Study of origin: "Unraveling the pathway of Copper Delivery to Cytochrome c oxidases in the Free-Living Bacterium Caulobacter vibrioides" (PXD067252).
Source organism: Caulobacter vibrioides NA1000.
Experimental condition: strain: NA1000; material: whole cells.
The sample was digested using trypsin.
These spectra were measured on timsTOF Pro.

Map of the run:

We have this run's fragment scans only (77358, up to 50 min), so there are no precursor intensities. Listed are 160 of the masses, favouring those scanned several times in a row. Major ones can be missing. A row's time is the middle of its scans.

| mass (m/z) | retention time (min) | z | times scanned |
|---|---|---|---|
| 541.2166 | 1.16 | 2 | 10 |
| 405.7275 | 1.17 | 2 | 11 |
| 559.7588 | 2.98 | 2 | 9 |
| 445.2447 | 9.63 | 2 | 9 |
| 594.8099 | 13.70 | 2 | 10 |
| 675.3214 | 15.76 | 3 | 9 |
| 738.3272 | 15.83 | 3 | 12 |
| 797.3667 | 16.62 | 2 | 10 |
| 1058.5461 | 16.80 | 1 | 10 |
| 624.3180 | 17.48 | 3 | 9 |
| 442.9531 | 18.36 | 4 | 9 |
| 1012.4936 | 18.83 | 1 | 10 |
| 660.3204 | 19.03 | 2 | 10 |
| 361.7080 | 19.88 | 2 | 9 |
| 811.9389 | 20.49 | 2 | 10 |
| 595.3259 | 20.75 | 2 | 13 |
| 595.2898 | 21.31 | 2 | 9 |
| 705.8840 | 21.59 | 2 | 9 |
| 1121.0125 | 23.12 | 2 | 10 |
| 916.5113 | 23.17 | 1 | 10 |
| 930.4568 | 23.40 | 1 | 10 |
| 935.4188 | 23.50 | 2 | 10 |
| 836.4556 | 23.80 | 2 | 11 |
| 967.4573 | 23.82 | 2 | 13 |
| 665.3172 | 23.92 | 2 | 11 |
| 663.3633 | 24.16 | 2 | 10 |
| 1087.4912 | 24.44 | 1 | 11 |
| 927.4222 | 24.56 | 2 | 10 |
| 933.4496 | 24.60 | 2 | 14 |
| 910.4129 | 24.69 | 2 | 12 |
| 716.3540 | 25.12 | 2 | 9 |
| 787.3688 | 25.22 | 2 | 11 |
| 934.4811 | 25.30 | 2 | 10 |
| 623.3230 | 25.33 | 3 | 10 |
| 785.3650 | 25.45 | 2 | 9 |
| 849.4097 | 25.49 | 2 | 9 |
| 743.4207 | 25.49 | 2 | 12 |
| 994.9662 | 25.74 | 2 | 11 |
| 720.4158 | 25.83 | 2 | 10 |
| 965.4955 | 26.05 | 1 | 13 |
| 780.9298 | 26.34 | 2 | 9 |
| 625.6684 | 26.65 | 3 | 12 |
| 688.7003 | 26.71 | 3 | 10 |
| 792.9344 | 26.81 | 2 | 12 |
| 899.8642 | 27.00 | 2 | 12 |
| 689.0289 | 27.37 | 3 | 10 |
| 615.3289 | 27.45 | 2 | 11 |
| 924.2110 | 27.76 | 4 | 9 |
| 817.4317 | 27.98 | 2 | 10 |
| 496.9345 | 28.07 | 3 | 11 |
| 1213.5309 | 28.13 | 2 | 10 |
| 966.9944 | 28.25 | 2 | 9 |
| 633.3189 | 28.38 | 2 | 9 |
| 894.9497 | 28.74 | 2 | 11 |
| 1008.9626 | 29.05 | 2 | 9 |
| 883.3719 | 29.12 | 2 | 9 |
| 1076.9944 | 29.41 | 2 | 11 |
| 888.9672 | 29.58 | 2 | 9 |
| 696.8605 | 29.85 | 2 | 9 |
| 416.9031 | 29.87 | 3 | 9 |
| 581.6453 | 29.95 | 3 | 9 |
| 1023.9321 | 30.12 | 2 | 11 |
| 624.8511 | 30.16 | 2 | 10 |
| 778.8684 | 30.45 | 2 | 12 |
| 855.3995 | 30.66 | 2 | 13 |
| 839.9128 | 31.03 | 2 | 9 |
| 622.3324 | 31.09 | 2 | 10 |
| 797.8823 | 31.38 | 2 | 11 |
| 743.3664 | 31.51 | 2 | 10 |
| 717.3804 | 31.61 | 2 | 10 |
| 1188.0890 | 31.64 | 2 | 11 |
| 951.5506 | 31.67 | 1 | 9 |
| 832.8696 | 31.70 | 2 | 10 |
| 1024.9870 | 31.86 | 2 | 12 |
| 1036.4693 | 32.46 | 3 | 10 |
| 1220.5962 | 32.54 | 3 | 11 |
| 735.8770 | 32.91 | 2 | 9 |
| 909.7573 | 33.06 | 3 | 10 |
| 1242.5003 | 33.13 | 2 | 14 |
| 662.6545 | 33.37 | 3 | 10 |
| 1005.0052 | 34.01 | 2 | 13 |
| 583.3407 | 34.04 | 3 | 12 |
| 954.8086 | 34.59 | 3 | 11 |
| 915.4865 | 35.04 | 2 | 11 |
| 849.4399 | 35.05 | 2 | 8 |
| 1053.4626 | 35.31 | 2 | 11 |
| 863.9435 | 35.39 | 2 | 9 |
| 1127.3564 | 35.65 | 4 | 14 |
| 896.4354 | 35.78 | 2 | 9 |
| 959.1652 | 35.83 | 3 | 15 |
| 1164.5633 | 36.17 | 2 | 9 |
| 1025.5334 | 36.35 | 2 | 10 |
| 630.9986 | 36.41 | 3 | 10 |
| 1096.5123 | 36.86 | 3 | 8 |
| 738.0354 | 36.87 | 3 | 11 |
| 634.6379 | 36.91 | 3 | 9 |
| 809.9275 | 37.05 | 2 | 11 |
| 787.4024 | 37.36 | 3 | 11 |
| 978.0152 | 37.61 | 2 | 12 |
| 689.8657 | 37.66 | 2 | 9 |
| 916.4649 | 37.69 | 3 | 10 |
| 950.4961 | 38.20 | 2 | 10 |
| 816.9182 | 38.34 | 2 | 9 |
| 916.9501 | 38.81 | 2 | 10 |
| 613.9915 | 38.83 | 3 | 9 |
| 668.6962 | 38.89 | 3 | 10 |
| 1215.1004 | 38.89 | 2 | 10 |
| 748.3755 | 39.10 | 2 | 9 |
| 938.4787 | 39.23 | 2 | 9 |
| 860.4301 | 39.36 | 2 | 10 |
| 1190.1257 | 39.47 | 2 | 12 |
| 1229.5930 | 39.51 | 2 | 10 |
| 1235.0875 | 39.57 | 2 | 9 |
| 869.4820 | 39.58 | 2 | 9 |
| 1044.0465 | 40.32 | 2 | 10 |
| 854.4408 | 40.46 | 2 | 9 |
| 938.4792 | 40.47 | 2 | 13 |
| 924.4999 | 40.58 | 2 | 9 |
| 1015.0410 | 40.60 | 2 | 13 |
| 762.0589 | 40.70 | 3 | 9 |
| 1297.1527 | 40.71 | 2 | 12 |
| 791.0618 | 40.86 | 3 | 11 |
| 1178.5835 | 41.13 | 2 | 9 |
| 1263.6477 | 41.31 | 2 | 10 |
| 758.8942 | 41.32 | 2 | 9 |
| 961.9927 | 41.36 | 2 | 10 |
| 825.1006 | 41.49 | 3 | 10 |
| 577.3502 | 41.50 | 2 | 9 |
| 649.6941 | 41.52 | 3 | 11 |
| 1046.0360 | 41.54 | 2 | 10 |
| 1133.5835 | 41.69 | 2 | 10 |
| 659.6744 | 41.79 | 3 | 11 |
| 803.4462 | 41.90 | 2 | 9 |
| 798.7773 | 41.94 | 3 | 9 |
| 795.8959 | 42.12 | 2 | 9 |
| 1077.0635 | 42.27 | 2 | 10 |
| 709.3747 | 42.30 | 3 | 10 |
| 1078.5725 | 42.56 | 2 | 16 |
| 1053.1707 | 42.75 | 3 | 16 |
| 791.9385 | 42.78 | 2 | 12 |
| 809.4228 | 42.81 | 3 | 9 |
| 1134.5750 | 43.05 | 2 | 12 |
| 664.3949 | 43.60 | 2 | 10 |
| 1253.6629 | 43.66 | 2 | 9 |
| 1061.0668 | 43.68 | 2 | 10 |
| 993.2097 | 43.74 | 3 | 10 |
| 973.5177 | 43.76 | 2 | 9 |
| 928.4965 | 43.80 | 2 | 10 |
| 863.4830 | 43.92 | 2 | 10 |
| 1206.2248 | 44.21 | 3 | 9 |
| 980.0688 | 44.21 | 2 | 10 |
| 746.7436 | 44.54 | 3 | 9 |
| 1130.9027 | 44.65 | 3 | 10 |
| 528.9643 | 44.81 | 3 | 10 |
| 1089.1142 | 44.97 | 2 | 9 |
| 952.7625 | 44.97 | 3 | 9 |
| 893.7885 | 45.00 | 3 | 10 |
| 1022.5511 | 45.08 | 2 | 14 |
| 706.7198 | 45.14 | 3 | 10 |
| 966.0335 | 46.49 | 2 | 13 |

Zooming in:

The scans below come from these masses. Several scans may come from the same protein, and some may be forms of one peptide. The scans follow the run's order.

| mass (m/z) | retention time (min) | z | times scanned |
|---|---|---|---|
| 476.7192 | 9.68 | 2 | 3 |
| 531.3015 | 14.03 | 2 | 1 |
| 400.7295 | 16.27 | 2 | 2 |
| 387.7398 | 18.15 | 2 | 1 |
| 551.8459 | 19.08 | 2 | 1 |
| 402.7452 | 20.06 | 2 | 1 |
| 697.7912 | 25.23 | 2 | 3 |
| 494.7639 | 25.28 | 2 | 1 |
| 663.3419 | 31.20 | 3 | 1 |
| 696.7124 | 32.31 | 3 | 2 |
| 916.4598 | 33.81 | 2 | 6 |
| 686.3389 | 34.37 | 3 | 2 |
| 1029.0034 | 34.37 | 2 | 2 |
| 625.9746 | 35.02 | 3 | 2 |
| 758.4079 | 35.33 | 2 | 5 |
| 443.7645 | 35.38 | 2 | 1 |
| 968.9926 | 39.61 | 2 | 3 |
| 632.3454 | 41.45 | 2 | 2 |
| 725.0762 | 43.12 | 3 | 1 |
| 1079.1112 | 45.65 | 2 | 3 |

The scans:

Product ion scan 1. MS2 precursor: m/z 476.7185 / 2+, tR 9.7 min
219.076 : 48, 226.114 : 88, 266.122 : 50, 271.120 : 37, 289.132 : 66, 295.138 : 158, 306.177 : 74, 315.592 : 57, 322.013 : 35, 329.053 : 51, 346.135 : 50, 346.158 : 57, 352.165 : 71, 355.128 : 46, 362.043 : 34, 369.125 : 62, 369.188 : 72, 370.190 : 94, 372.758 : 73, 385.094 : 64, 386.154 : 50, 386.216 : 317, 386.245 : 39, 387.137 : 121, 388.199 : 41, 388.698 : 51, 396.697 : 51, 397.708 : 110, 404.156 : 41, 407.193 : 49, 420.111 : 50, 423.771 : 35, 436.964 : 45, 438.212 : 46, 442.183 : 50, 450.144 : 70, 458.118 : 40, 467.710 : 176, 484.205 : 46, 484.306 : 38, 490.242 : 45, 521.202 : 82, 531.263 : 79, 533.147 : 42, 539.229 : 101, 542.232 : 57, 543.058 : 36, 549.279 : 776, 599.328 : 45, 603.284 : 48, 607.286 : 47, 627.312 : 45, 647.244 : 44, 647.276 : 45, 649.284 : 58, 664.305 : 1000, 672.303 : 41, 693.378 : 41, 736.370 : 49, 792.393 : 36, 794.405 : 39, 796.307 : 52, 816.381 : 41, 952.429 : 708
Annotation:
386.216: y3+
549.279: y4+
664.305: y5+
792.393: y6+
396.697: y6++
289.132: b2+
404.156: b3+
369.188: y3-NH3+
531.263: y4-H2O+
647.276: y5-NH3+
271.120: b2-H2O+
386.154: b3-H2O+
387.137: b3-NH3+
647.244: b5-NH3+
467.710: precursor-H2O++
952.429: precursor+
407.193: int. KDY
Proposed peptide: C[+57.0215]KDYPNR
Estimated confidence: 0.99
From: UPF0260 protein CCNA_03385 (CCNA_03385, B8H4M6)

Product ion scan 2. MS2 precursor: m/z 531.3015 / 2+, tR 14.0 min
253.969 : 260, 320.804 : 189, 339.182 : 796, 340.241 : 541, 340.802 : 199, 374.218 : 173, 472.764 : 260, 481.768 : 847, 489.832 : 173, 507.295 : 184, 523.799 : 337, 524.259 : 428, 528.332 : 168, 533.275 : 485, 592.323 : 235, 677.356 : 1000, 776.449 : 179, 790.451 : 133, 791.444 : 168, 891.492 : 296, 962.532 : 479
Annotation:
677.356: y6+
339.182: y6++
790.451: y7+
891.492: y8+
962.532: y9+
481.768: y9++
472.764: y9-H2O++
Proposed peptide: VATISAEKSR
Estimated confidence: 0.90
From: Beta sliding clamp (dnaN, B8GXP6)

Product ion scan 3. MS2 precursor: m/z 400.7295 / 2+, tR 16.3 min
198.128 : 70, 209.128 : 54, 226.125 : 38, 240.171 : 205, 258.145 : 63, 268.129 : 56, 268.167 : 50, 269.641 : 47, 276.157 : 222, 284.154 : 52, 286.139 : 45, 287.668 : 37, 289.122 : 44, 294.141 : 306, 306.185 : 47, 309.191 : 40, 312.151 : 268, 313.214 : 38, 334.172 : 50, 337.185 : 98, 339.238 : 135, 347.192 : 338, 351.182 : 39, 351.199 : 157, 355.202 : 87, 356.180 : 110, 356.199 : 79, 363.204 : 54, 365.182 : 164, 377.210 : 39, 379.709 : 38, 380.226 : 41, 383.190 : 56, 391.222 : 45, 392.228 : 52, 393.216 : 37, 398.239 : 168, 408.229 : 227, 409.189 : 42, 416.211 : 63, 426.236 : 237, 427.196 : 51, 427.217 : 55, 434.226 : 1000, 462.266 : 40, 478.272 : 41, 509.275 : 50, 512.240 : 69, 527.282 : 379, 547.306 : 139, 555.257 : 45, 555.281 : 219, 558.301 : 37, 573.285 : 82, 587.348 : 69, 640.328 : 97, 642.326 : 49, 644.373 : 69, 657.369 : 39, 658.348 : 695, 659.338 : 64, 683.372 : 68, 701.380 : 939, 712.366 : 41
Annotation:
276.157: y2+
347.192: y3+
434.226: y4+
547.306: y5+
701.380: y7+
351.199: y7++
258.145: y2-H2O+
416.211: y4-H2O+
683.372: y7-H2O+
268.167: int. AT[-18.0106]I
Proposed peptide: VAT[-18.0106]ISAEK
Estimated confidence: 0.90
From: Beta sliding clamp (dnaN, B8GXP6)

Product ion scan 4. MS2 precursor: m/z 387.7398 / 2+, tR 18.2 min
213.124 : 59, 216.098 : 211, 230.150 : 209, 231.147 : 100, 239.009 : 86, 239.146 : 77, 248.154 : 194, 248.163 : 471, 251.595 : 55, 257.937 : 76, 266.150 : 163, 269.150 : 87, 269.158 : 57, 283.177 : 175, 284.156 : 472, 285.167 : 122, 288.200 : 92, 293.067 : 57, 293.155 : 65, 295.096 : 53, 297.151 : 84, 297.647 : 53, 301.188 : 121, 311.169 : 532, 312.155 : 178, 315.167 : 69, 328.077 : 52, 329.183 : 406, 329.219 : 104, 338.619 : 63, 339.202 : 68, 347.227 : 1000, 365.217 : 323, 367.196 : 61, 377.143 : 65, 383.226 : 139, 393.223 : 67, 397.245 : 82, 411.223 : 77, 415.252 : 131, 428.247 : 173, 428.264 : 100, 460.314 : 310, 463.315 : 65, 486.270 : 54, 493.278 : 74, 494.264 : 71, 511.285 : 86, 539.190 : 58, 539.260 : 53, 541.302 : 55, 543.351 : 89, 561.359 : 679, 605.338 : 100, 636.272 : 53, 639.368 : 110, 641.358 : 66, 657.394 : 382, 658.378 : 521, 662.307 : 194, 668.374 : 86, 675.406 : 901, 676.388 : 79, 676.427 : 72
Annotation:
248.163: y2+
347.227: y3+
460.314: y4+
561.359: y5+
675.406: y6+
315.167: b3+
428.247: b4+
230.150: y2-H2O+
329.219: y3-H2O+
543.351: y5-H2O+
657.394: y6-H2O+
658.378: y6-NH3+
297.151: b3-H2O+
411.223: b4-NH3+
216.098: int. NT
329.183: int. NTI
Proposed peptide: VNTIVTK
Estimated confidence: 0.99
From: Large ribosomal subunit protein uL23 (rplW, B8H4D6)

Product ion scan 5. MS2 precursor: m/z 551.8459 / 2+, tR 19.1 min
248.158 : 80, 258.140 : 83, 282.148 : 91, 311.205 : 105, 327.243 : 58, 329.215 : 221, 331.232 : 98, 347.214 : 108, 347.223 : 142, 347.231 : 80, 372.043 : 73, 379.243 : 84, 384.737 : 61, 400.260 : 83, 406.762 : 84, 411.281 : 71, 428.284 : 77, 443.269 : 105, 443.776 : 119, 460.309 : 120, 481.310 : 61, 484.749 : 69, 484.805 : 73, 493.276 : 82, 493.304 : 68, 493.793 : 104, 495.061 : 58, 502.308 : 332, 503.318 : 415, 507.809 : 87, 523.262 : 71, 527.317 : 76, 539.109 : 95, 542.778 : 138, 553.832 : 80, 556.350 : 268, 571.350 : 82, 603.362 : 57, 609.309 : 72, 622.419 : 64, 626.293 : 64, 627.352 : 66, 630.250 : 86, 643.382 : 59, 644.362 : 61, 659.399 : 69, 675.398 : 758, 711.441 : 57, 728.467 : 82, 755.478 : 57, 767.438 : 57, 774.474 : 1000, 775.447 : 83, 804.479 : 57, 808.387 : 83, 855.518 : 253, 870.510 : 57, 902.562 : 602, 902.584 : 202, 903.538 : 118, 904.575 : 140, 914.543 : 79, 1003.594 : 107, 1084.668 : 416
Against scan 4, this peptide measures about 328.21 Da heavier. Shared peaks include that scan's y2+, y3+, y4+ and y6+. Shifted by that mass: that scan's b3+ to 643.382 (b6+ here).
Annotation:
248.158: y2+
347.231: y3+
460.309: y4+
675.398: y6+
774.474: y7+
902.562: y8+
1003.594: y9+
502.308: y9++
329.215: b3+
428.284: b4+
643.382: b6+
855.518: b8+
443.269: y8-NH3++
493.304: y9-H2O++
493.793: y9-NH3++
311.205: b3-H2O+
Proposed peptide: VTKVNTIVTK
Estimated confidence: 0.99
From: Large ribosomal subunit protein uL23 (rplW, B8H4D6)

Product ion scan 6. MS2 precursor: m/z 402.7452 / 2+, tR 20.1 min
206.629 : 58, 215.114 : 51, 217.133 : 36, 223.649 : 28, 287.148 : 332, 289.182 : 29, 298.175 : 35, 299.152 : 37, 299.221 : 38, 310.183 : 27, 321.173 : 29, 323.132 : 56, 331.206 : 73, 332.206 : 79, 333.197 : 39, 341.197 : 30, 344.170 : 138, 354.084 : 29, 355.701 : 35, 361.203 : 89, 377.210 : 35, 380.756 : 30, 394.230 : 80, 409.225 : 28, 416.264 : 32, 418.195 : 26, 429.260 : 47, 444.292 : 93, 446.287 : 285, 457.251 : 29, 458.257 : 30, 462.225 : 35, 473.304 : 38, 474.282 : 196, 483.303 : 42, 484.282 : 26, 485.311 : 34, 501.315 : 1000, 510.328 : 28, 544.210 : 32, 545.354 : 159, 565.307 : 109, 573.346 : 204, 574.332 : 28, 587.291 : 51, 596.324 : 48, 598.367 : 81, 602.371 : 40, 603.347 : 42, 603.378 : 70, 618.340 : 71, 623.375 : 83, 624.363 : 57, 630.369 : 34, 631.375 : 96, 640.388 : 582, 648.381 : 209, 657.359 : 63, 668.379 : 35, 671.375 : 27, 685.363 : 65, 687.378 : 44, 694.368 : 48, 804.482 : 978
Annotation:
331.206: y3+
444.292: y4+
501.315: y5+
361.203: b3+
474.282: b4+
573.346: b5+
630.369: b6+
215.114: y2-NH3+
484.282: y5-NH3+
640.388: y6-NH3+
287.148: b2-NH3+
344.170: b3-NH3+
457.251: b4-NH3+
333.197: a3+
446.287: a4+
545.354: a5+
394.230: precursor-NH3++
804.482: precursor+
Proposed peptide: FRGIVGR
Estimated confidence: 0.99
From: Large ribosomal subunit protein uL23 (rplW, B8H4D6)

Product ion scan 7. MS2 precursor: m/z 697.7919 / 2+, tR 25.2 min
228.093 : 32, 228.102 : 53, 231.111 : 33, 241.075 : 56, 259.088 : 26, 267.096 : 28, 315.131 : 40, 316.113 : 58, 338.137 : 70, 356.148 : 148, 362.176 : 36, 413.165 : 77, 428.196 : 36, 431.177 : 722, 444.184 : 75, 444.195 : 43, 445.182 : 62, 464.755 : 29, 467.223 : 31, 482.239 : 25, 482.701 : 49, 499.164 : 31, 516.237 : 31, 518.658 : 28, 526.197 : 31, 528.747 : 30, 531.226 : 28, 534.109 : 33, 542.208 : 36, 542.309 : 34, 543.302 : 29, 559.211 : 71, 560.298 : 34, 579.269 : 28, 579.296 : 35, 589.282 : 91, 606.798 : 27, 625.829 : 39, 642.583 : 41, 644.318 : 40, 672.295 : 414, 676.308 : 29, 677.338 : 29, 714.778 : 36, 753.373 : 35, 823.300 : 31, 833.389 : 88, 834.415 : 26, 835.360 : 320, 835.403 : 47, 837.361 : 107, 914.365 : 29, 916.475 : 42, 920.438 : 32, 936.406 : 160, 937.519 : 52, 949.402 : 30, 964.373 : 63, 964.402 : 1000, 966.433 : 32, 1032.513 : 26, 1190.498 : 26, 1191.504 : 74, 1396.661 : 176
Annotation:
431.177: y4+
444.184: b4+
559.211: b5+
672.295: b6+
835.360: b7+
964.402: b8+
482.701: b8++
531.226: b9++
1190.498: b10+
316.113: y3-H2O+
413.165: y4-H2O+
542.208: y5-H2O+
936.406: a8+
338.137: int. EPE-H2O
356.148: int. EPE
Proposed peptide: DRGDDLYEPEEG
Estimated confidence: 0.99
From: UPF0260 protein CCNA_03385 (CCNA_03385, B8H4M6)

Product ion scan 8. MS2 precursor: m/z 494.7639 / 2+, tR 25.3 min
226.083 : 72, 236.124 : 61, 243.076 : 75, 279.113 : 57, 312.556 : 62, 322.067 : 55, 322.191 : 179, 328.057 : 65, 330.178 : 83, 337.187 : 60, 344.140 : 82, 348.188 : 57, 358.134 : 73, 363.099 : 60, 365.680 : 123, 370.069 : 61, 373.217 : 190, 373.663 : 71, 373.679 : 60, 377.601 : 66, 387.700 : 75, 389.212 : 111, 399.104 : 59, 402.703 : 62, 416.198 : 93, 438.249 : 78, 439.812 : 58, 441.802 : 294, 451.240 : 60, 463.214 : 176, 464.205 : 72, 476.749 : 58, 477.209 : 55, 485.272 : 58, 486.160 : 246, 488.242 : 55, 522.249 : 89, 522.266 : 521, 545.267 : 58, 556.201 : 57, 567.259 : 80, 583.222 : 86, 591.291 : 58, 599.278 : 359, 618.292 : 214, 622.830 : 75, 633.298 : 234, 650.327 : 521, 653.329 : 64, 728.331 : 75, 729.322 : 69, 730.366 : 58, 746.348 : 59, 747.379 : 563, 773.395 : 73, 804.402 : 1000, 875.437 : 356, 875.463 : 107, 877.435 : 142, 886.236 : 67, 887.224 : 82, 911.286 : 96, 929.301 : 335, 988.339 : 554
Annotation:
322.191: y2+
522.266: y4+
650.327: y5+
747.379: y6+
804.402: y7+
402.703: y7++
875.437: y8+
633.298: y5-NH3+
365.680: y6-NH3++
Proposed peptide: IAGPQAEFR
Estimated confidence: 0.99
From: Beta sliding clamp (dnaN, B8GXP6)

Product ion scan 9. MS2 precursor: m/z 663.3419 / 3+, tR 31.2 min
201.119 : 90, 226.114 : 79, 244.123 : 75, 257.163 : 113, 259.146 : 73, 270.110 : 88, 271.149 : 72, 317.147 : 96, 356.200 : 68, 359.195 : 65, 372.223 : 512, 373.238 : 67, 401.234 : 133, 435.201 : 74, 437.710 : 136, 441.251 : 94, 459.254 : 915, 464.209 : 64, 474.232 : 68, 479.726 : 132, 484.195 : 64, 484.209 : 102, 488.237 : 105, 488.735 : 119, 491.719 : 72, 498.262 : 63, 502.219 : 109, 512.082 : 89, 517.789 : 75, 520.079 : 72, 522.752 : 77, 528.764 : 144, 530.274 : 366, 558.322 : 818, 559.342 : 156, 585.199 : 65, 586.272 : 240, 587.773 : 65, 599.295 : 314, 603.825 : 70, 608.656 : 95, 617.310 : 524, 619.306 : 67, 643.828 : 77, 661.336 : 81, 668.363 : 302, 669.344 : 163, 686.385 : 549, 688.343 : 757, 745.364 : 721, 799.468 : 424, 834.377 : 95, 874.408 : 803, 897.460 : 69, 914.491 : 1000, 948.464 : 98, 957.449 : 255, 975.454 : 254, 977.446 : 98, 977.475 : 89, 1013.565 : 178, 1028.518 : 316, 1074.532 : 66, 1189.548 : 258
Annotation:
372.223: y3+
459.254: y4+
558.322: y5+
686.385: y6+
799.468: y7+
914.491: y8+
1013.565: y9+
401.234: b3+
201.119: b3++
530.274: b4+
617.310: b5+
688.343: b6+
745.364: b7+
874.408: b8+
437.710: b8++
975.454: b9+
488.237: b9++
1074.532: b10+
1189.548: b11+
441.251: y4-H2O+
271.149: y5-NH3++
668.363: y6-H2O+
897.460: y8-NH3+
599.295: b5-H2O+
957.449: b9-H2O+
479.726: b9-NH3++
528.764: b10-H2O++
586.272: b11-H2O++
373.238: a3+
488.735: b9++ iso1
Proposed peptide: RLMESAGETVDLQVSPQK
Estimated confidence: 0.99
From: Beta sliding clamp (dnaN, B8GXP6)

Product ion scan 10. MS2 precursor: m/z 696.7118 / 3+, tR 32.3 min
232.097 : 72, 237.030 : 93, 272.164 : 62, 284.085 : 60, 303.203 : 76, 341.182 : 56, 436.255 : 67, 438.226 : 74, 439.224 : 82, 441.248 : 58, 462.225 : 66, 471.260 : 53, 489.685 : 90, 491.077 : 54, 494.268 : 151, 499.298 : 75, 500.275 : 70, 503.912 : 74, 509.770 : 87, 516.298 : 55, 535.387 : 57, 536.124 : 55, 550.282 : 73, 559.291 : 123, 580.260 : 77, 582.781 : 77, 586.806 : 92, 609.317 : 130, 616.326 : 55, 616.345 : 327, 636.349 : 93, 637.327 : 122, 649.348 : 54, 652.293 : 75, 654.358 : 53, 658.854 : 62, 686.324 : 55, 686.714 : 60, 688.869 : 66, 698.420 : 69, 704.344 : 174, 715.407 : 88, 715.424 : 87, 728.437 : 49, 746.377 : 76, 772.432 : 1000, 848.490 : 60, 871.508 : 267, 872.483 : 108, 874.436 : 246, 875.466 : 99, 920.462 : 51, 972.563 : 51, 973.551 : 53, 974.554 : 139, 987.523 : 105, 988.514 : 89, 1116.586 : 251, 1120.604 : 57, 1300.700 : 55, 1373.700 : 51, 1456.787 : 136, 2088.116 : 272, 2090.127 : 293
Annotation:
616.345: y5+
715.407: y6+
772.432: y7+
871.508: y8+
436.255: y8++
972.563: y9+
636.349: y12++
686.324: b6-NH3+
649.348: b12-H2O++
341.182: int. PDK
Proposed peptide: RPYTQGLGLETVGVTPDKR via the M+1 peak
Estimated confidence: 0.90
From: Dihydrolipoyl dehydrogenase (CCNA_00346, A0A0H3C3C8)

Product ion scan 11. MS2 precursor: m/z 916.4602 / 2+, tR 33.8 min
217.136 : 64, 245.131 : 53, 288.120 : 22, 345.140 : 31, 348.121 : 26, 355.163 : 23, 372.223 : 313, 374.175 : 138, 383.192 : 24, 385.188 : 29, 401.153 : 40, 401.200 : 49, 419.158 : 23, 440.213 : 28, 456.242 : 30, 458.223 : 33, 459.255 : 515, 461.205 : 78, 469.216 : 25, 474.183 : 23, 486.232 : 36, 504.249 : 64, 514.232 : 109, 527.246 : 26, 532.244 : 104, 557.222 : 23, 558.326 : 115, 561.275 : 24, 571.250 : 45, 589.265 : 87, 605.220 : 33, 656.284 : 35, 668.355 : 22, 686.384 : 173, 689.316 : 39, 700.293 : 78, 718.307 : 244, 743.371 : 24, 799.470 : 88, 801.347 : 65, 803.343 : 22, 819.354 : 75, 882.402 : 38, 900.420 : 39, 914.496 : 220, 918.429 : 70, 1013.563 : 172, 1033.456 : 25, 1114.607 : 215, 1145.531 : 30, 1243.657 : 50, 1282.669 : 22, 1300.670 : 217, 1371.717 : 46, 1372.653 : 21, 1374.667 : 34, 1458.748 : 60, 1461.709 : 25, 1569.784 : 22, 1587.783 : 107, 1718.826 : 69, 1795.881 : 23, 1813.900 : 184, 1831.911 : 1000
Relative to scan 9, this peptide measures about 156.10 Da lighter. Recurring here: scan 9's y3+, y4+, y5+, y6+, y7+, y8+ and y9+. Shifted by that mass: scan 9's b3+ to 245.131 (b2+ here), b4+ to 374.175 (b3+ here), b5+ to 461.205 (b4+ here), b6+ to 532.244 (b5+ here), b7+ to 589.265 (b6+ here).
Annotation:
372.223: y3+
459.255: y4+
558.326: y5+
686.384: y6+
799.470: y7+
914.496: y8+
1013.563: y9+
1114.607: y10+
1243.657: y11+
1300.670: y12+
1371.717: y13+
1458.748: y14+
1587.783: y15+
1718.826: y16+
245.131: b2+
374.175: b3+
461.205: b4+
532.244: b5+
589.265: b6+
718.307: b7+
819.354: b8+
918.429: b9+
1033.456: b10+
1282.669: y12-H2O+
1569.784: y15-H2O+
514.232: b5-H2O+
571.250: b6-H2O+
700.293: b7-H2O+
801.347: b8-H2O+
900.420: b9-H2O+
217.136: a2+
504.249: a5+
1831.911: precursor+
288.120: int. ESA
345.140: int. ESAG
348.121: int. MES
419.158: int. MESA
456.242: int. VDLQ
Proposed peptide: LMESAGETVDLQVSPQK
Estimated confidence: 0.99
From: Beta sliding clamp (dnaN, B8GXP6)

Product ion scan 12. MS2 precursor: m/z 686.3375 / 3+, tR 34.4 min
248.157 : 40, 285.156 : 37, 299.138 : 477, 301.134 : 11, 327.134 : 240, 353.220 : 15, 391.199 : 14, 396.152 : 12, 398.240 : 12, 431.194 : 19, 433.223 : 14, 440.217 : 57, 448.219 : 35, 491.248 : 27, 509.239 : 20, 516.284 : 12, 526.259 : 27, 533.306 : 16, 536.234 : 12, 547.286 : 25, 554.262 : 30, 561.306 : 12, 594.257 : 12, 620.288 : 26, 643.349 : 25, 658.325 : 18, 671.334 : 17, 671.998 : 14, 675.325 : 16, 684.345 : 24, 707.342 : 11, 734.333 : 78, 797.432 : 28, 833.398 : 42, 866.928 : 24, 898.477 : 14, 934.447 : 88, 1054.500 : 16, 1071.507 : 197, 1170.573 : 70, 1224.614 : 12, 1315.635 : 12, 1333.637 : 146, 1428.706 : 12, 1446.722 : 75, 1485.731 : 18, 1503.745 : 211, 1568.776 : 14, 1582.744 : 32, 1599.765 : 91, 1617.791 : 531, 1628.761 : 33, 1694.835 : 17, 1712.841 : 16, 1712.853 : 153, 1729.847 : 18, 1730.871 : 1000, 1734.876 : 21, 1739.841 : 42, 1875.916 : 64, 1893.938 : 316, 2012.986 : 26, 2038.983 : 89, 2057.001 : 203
Annotation:
248.157: y2+
491.248: y5+
620.288: y6+
734.333: y7+
833.398: y8+
934.447: y9+
1071.507: y10+
1170.573: y11+
1333.637: y12+
1446.722: y13+
1503.745: y14+
1617.791: y15+
1730.871: y16+
1893.938: y17+
327.134: b2+
440.217: b3+
554.262: b4+
1224.614: b10+
1315.635: y12-H2O+
1428.706: y13-H2O+
1485.731: y14-H2O+
1599.765: y15-H2O+
1712.853: y16-H2O+
1875.916: y17-H2O+
594.257: b5-NH3+
707.342: b6-NH3+
299.138: a2+
2057.001: precursor+
285.156: int. LNG
391.199: int. YLN
398.240: int. LNGL
448.219: int. YLNG
Proposed peptide: YYLNGLYVHTVNEGGETK
Estimated confidence: 0.99
From: Beta sliding clamp (dnaN, B8GXP6)

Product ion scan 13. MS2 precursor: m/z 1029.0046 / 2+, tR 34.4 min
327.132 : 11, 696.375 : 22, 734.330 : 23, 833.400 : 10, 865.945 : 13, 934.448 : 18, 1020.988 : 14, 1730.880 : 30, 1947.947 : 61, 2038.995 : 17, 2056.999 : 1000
Same neutral mass as scan 12, in a different charge state and at about the same time. Shared peaks include that scan's b2+, y7+, y8+, y9+ and y16+.
Annotation:
734.330: y7+
833.400: y8+
934.448: y9+
1730.880: y16+
865.945: y16++
327.132: b2+
2056.999: precursor+
Proposed peptide: YYLNGLYVHTVNEGGETK
Estimated confidence: 0.60
Runners-up: other [0.40]
From: Beta sliding clamp (dnaN, B8GXP6), if the peptide is right

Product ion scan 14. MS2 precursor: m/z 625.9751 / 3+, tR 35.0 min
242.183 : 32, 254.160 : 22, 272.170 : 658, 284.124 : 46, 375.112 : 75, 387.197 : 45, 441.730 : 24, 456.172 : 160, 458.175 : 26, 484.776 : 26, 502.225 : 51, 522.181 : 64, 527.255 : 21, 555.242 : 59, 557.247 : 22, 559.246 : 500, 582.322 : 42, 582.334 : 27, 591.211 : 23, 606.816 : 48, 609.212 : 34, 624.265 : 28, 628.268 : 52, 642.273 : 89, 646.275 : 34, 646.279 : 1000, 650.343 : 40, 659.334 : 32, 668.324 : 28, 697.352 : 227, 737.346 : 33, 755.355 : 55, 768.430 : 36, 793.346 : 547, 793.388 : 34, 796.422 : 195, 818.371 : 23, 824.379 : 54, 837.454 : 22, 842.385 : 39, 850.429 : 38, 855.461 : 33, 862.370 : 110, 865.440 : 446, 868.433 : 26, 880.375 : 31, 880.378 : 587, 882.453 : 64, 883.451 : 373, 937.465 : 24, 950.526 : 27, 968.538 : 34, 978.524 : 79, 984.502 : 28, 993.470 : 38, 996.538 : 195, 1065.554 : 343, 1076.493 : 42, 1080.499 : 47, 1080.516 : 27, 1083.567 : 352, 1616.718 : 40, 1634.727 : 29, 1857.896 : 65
Annotation:
272.170: y2+
387.197: y3+
502.225: y4+
559.246: y5+
646.279: y6+
793.346: y7+
880.378: y8+
993.470: y9+
1080.499: y10+
1634.727: y16+
242.183: b2+
582.322: b6+
697.352: b7+
796.422: b8+
883.451: b9+
996.538: b10+
1083.567: b11+
659.334: b13++
254.160: y2-H2O+
628.268: y6-H2O+
862.370: y8-H2O+
1616.718: y16-H2O+
865.440: b9-H2O+
978.524: b10-H2O+
1065.554: b11-H2O+
606.816: b12-H2O++
842.385: b17-H2O++
855.461: a9+
968.538: a10+
375.112: int. SGDD
456.172: int. PDGAD
555.242: int. PDGADV
Proposed peptide: KLPDGADVSLSFSGDDPR
Estimated confidence: 0.99
From: Beta sliding clamp (dnaN, B8GXP6)

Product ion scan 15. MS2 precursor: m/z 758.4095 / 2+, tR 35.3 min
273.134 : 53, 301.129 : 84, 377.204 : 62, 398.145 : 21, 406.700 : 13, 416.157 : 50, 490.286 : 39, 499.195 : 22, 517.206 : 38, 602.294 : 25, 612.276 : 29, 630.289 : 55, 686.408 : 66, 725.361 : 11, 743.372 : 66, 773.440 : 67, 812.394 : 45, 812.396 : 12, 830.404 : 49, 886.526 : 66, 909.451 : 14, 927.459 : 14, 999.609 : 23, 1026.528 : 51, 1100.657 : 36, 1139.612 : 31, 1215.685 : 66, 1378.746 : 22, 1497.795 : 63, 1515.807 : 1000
Annotation:
377.204: y3+
490.286: y4+
686.408: y6+
773.440: y7+
886.526: y8+
999.609: y9+
1100.657: y10+
1215.685: y11+
1378.746: y12+
301.129: b2+
416.157: b3+
517.206: b4+
630.289: b5+
743.372: b6+
830.404: b7+
927.459: b8+
1026.528: b9+
1139.612: b10+
398.145: b3-H2O+
499.195: b4-H2O+
612.276: b5-H2O+
725.361: b6-H2O+
812.394: b7-H2O+
406.700: b7-H2O++
909.451: b8-H2O+
273.134: a2+
602.294: a5+
1515.807: precursor+
Proposed peptide: HYDTILSPVITEK
Estimated confidence: 0.99
From: Large ribosomal subunit protein uL23 (rplW, B8H4D6)

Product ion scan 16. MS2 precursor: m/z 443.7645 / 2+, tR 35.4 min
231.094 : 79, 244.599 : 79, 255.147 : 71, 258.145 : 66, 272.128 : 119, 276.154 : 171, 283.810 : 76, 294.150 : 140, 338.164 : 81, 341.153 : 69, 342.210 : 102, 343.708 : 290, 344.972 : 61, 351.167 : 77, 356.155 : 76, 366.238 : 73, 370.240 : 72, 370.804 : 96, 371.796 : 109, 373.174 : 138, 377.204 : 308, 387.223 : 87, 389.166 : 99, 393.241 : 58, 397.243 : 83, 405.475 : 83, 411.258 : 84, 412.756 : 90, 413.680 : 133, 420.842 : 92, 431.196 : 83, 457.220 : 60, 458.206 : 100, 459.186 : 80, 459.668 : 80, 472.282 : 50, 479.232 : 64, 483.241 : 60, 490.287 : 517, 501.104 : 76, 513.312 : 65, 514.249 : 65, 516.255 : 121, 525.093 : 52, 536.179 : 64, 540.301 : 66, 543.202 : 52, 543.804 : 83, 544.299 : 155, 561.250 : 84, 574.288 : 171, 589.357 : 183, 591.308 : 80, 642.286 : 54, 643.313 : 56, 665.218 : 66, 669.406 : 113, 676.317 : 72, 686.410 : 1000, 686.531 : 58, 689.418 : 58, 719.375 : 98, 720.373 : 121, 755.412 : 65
Relative to scan 15, this peptide measures about 629.29 Da lighter. Recurring here: that scan's y3+, y4+ and y6+. Moved by the same mass: that scan's b9+ to 397.243 (b4+ here).
Annotation:
276.154: y2+
377.204: y3+
490.287: y4+
589.357: y5+
686.410: y6+
343.708: y6++
387.223: y7++
397.243: b4+
258.145: y2-H2O+
472.282: y4-H2O+
411.258: int. PVIT
540.301: int. PVITE
Proposed peptide: LSPVITEK
Estimated confidence: 0.99
From: Large ribosomal subunit protein uL23 (rplW, B8H4D6)

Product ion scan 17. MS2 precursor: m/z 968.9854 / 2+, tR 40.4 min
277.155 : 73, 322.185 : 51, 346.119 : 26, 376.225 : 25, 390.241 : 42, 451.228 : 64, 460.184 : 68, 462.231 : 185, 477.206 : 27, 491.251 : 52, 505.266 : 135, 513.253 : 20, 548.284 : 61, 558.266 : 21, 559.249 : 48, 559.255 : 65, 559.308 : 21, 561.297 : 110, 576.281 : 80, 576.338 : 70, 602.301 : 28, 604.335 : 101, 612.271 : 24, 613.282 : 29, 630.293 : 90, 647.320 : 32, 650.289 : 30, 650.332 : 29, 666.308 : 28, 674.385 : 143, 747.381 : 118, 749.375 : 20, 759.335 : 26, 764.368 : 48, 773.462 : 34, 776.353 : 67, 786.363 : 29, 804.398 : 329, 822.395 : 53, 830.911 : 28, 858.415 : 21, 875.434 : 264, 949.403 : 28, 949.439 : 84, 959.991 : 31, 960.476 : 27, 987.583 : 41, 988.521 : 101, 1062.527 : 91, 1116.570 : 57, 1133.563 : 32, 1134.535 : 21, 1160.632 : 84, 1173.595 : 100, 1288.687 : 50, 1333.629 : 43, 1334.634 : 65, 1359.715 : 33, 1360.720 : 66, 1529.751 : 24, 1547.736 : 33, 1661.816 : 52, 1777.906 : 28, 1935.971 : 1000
Compared with scan 8, this peptide measures about 948.44 Da heavier. Recurring here: that scan's y2+, y5+, y6+, y7+ and y8+.
Annotation:
322.185: y2+
451.228: y3+
650.332: y5+
747.381: y6+
804.398: y7+
875.434: y8+
988.521: y9+
1116.570: y10+
1173.595: y11+
1333.629: y12+
1547.736: y14+
830.911: y15++
277.155: b2+
390.241: b3+
505.266: b4+
604.335: b5+
764.368: b6+
949.439: b8+
1062.527: b9+
1133.563: b10+
858.415: y8-NH3+
822.395: y15-NH3++
576.338: a5+
959.991: precursor-H2O++
960.476: precursor-NH3++
346.119: int. C[+57.0215]GQ
1334.634: y12+ iso1
Proposed peptide: YLLDVC[+57.0215]GQIAGPQAEFR
Estimated confidence: 0.99
From: Beta sliding clamp (dnaN, B8GXP6)
Probably co-isolated: TGFGNVAEGDTLVLVGETR (2+), giving y4+ 462.231, b5+ 477.206, y5+ 561.297, b6+ 576.281, y6+ 674.385, b8+ 776.353, y9+ 987.583, y13+ 1359.715

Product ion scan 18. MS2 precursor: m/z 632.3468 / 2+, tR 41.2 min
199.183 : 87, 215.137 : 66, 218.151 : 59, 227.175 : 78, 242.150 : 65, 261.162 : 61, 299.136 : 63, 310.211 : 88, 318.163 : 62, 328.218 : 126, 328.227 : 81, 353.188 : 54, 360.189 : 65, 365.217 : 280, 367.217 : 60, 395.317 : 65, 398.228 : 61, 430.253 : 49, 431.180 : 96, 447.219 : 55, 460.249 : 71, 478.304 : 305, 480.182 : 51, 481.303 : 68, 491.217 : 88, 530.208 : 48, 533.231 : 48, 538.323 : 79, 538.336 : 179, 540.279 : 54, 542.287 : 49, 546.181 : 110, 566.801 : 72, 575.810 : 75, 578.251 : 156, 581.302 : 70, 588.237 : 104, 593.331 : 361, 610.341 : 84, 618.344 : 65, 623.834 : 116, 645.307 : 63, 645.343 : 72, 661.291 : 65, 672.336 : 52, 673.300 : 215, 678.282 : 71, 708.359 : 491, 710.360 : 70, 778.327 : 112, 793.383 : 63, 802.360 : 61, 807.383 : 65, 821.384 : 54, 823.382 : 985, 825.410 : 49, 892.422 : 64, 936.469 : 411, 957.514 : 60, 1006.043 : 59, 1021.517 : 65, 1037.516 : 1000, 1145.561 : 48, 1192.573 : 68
Annotation:
218.151: y2+
365.217: y3+
478.304: y4+
593.331: y5+
708.359: y6+
823.382: y7+
936.469: y8+
1037.516: y9+
575.810: y10++
227.175: b2+
328.227: b3+
566.801: y10-H2O++
310.211: b3-H2O+
538.323: b5-H2O+
199.183: a2+
623.834: precursor-NH3++
261.162: int. LF
491.217: int. N[+0.9840]DLF
Proposed peptide: ILTLDN[+0.9840]DLFAK
Estimated confidence: 0.99
From: Beta sliding clamp (dnaN, B8GXP6)

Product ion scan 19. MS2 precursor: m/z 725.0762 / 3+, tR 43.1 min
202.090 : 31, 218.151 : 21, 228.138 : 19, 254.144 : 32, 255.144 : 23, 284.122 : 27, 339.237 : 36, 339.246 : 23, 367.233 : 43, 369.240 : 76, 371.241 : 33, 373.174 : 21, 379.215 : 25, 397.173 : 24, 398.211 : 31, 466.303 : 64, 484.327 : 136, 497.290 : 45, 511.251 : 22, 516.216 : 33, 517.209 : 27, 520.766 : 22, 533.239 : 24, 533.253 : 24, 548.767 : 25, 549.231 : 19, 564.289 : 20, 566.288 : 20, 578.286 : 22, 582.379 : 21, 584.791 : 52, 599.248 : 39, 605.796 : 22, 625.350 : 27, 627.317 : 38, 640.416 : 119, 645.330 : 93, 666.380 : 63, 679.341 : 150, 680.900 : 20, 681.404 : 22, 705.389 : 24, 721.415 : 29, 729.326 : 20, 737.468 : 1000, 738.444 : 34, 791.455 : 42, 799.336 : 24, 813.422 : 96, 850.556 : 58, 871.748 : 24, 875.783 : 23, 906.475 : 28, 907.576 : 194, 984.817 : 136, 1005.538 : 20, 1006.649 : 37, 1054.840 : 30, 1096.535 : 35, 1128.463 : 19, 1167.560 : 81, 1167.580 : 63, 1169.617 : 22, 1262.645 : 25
Annotation:
371.241: y3+
484.327: y4+
640.416: y6+
737.468: y7+
369.240: y7++
850.556: y8+
907.576: y9+
1006.649: y10+
680.900: y14++
645.330: b6+
813.422: b8+
1096.535: b11+
1167.580: b12+
255.144: y2-NH3+
627.317: b6-H2O+
367.233: int. VGIP
466.303: int. PGVIV
511.251: int. PEGAVG
681.404: y14++ iso1
Proposed peptide: LALAEM[+15.9949]PAPEGAVGIPGVIVPR
Estimated confidence: 0.90
From: Beta sliding clamp (dnaN, B8GXP6)

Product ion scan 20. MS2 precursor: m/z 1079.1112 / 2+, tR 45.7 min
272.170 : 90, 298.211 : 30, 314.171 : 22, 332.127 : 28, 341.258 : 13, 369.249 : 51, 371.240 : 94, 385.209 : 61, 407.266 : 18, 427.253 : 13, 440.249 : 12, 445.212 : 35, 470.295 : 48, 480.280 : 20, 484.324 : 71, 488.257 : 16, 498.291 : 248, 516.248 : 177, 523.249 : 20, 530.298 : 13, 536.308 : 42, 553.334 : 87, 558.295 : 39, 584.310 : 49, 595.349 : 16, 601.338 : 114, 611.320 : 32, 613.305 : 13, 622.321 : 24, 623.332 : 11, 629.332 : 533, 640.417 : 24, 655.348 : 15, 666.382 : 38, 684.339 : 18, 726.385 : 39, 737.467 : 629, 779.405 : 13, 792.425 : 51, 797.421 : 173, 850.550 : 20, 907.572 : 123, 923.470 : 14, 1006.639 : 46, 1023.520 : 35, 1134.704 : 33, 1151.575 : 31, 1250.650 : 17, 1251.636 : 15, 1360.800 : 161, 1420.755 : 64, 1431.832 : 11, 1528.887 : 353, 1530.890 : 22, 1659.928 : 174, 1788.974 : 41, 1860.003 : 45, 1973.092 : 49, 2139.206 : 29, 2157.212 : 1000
Relative to scan 19, the neutral mass is about 16.00 Da lighter. Shared peaks include that scan's y3+, y4+, y6+, y7+, y8+, y9+ and y10+. Moved by the same mass: that scan's b6+ to 629.332, b8+ to 797.421, b12+ to 1151.575.
Annotation:
272.170: y2+
371.240: y3+
484.324: y4+
640.417: y6+
737.467: y7+
850.550: y8+
907.572: y9+
1006.639: y10+
1134.704: y12+
1360.800: y14+
1431.832: y15+
1528.887: y16+
1659.928: y17+
1788.974: y18+
1860.003: y19+
1973.092: y20+
298.211: b3+
369.249: b4+
498.291: b5+
629.332: b6+
726.385: b7+
797.421: b8+
1023.520: b10+
1151.575: b12+
1250.650: b13+
1420.755: b15+
480.280: b5-H2O+
611.320: b6-H2O+
779.405: b8-H2O+
470.295: a5+
601.338: a6+
2157.212: precursor+
314.171: int. LAE
332.127: int. AEM
385.209: int. ALAE
445.212: int. LAEM
523.249: int. PAPEGA
Proposed peptide: LALAEMPAPEGAVGIPGVIVPR
Estimated confidence: 0.99
From: Beta sliding clamp (dnaN, B8GXP6)

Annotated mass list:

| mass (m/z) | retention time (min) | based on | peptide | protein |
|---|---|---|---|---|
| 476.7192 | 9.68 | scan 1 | C[+57.0215]KDYPNR | CCNA_03385 |
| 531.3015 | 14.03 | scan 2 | VATISAEKSR | dnaN |
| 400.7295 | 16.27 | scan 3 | VAT[-18.0106]ISAEK | dnaN |
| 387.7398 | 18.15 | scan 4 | VNTIVTK | rplW |
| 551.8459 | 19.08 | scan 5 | VTKVNTIVTK | rplW |
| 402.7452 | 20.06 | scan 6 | FRGIVGR | rplW |
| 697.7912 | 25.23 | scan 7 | DRGDDLYEPEEG | CCNA_03385 |
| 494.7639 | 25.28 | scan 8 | IAGPQAEFR | dnaN |
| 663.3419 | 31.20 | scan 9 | RLMESAGETVDLQVSPQK | dnaN |
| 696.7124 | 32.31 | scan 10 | RPYTQGLGLETVGVTPDKR via the M+1 peak | Dihydrolipoyl dehydrogenase (A0A0H3C3C8) |
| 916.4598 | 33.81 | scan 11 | LMESAGETVDLQVSPQK | dnaN |
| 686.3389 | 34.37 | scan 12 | YYLNGLYVHTVNEGGETK | dnaN |
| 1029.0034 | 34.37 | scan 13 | YYLNGLYVHTVNEGGETK (uncertain) | dnaN, if the peptide is right |
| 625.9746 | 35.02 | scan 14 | KLPDGADVSLSFSGDDPR | dnaN |
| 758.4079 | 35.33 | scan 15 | HYDTILSPVITEK | rplW |
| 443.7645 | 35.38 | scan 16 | LSPVITEK | rplW |
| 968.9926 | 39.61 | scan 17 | YLLDVC[+57.0215]GQIAGPQAEFR | dnaN |
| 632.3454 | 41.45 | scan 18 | ILTLDN[+0.9840]DLFAK | dnaN |
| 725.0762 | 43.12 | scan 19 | LALAEM[+15.9949]PAPEGAVGIPGVIVPR | dnaN |
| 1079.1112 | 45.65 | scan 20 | LALAEMPAPEGAVGIPGVIVPR | dnaN |

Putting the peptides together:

- Scans 1 and 7: 2 peptides of UPF0260 protein CCNA_03385 (CCNA_03385, B8H4M6). These scans cover residues 61-67 and 151-162 of its 162 residues.
- Scans 2, 3, 8, 9, 11, 12, 14, 17, 18, 19 and 20: 10 peptides of Beta sliding clamp (dnaN, B8GXP6). These scans cover residues 80-97, 154-171, 182-203, 211-228, 261-271, 276-285 and 329-345 of its 372 residues. Scan 13 may belong here too.
- Scans 4, 5, 6, 15 and 16: 5 peptides of Large ribosomal subunit protein uL23 (rplW, B8H4D6). These scans cover residues 7-19, 54-63 and 69-75 of its 98 residues.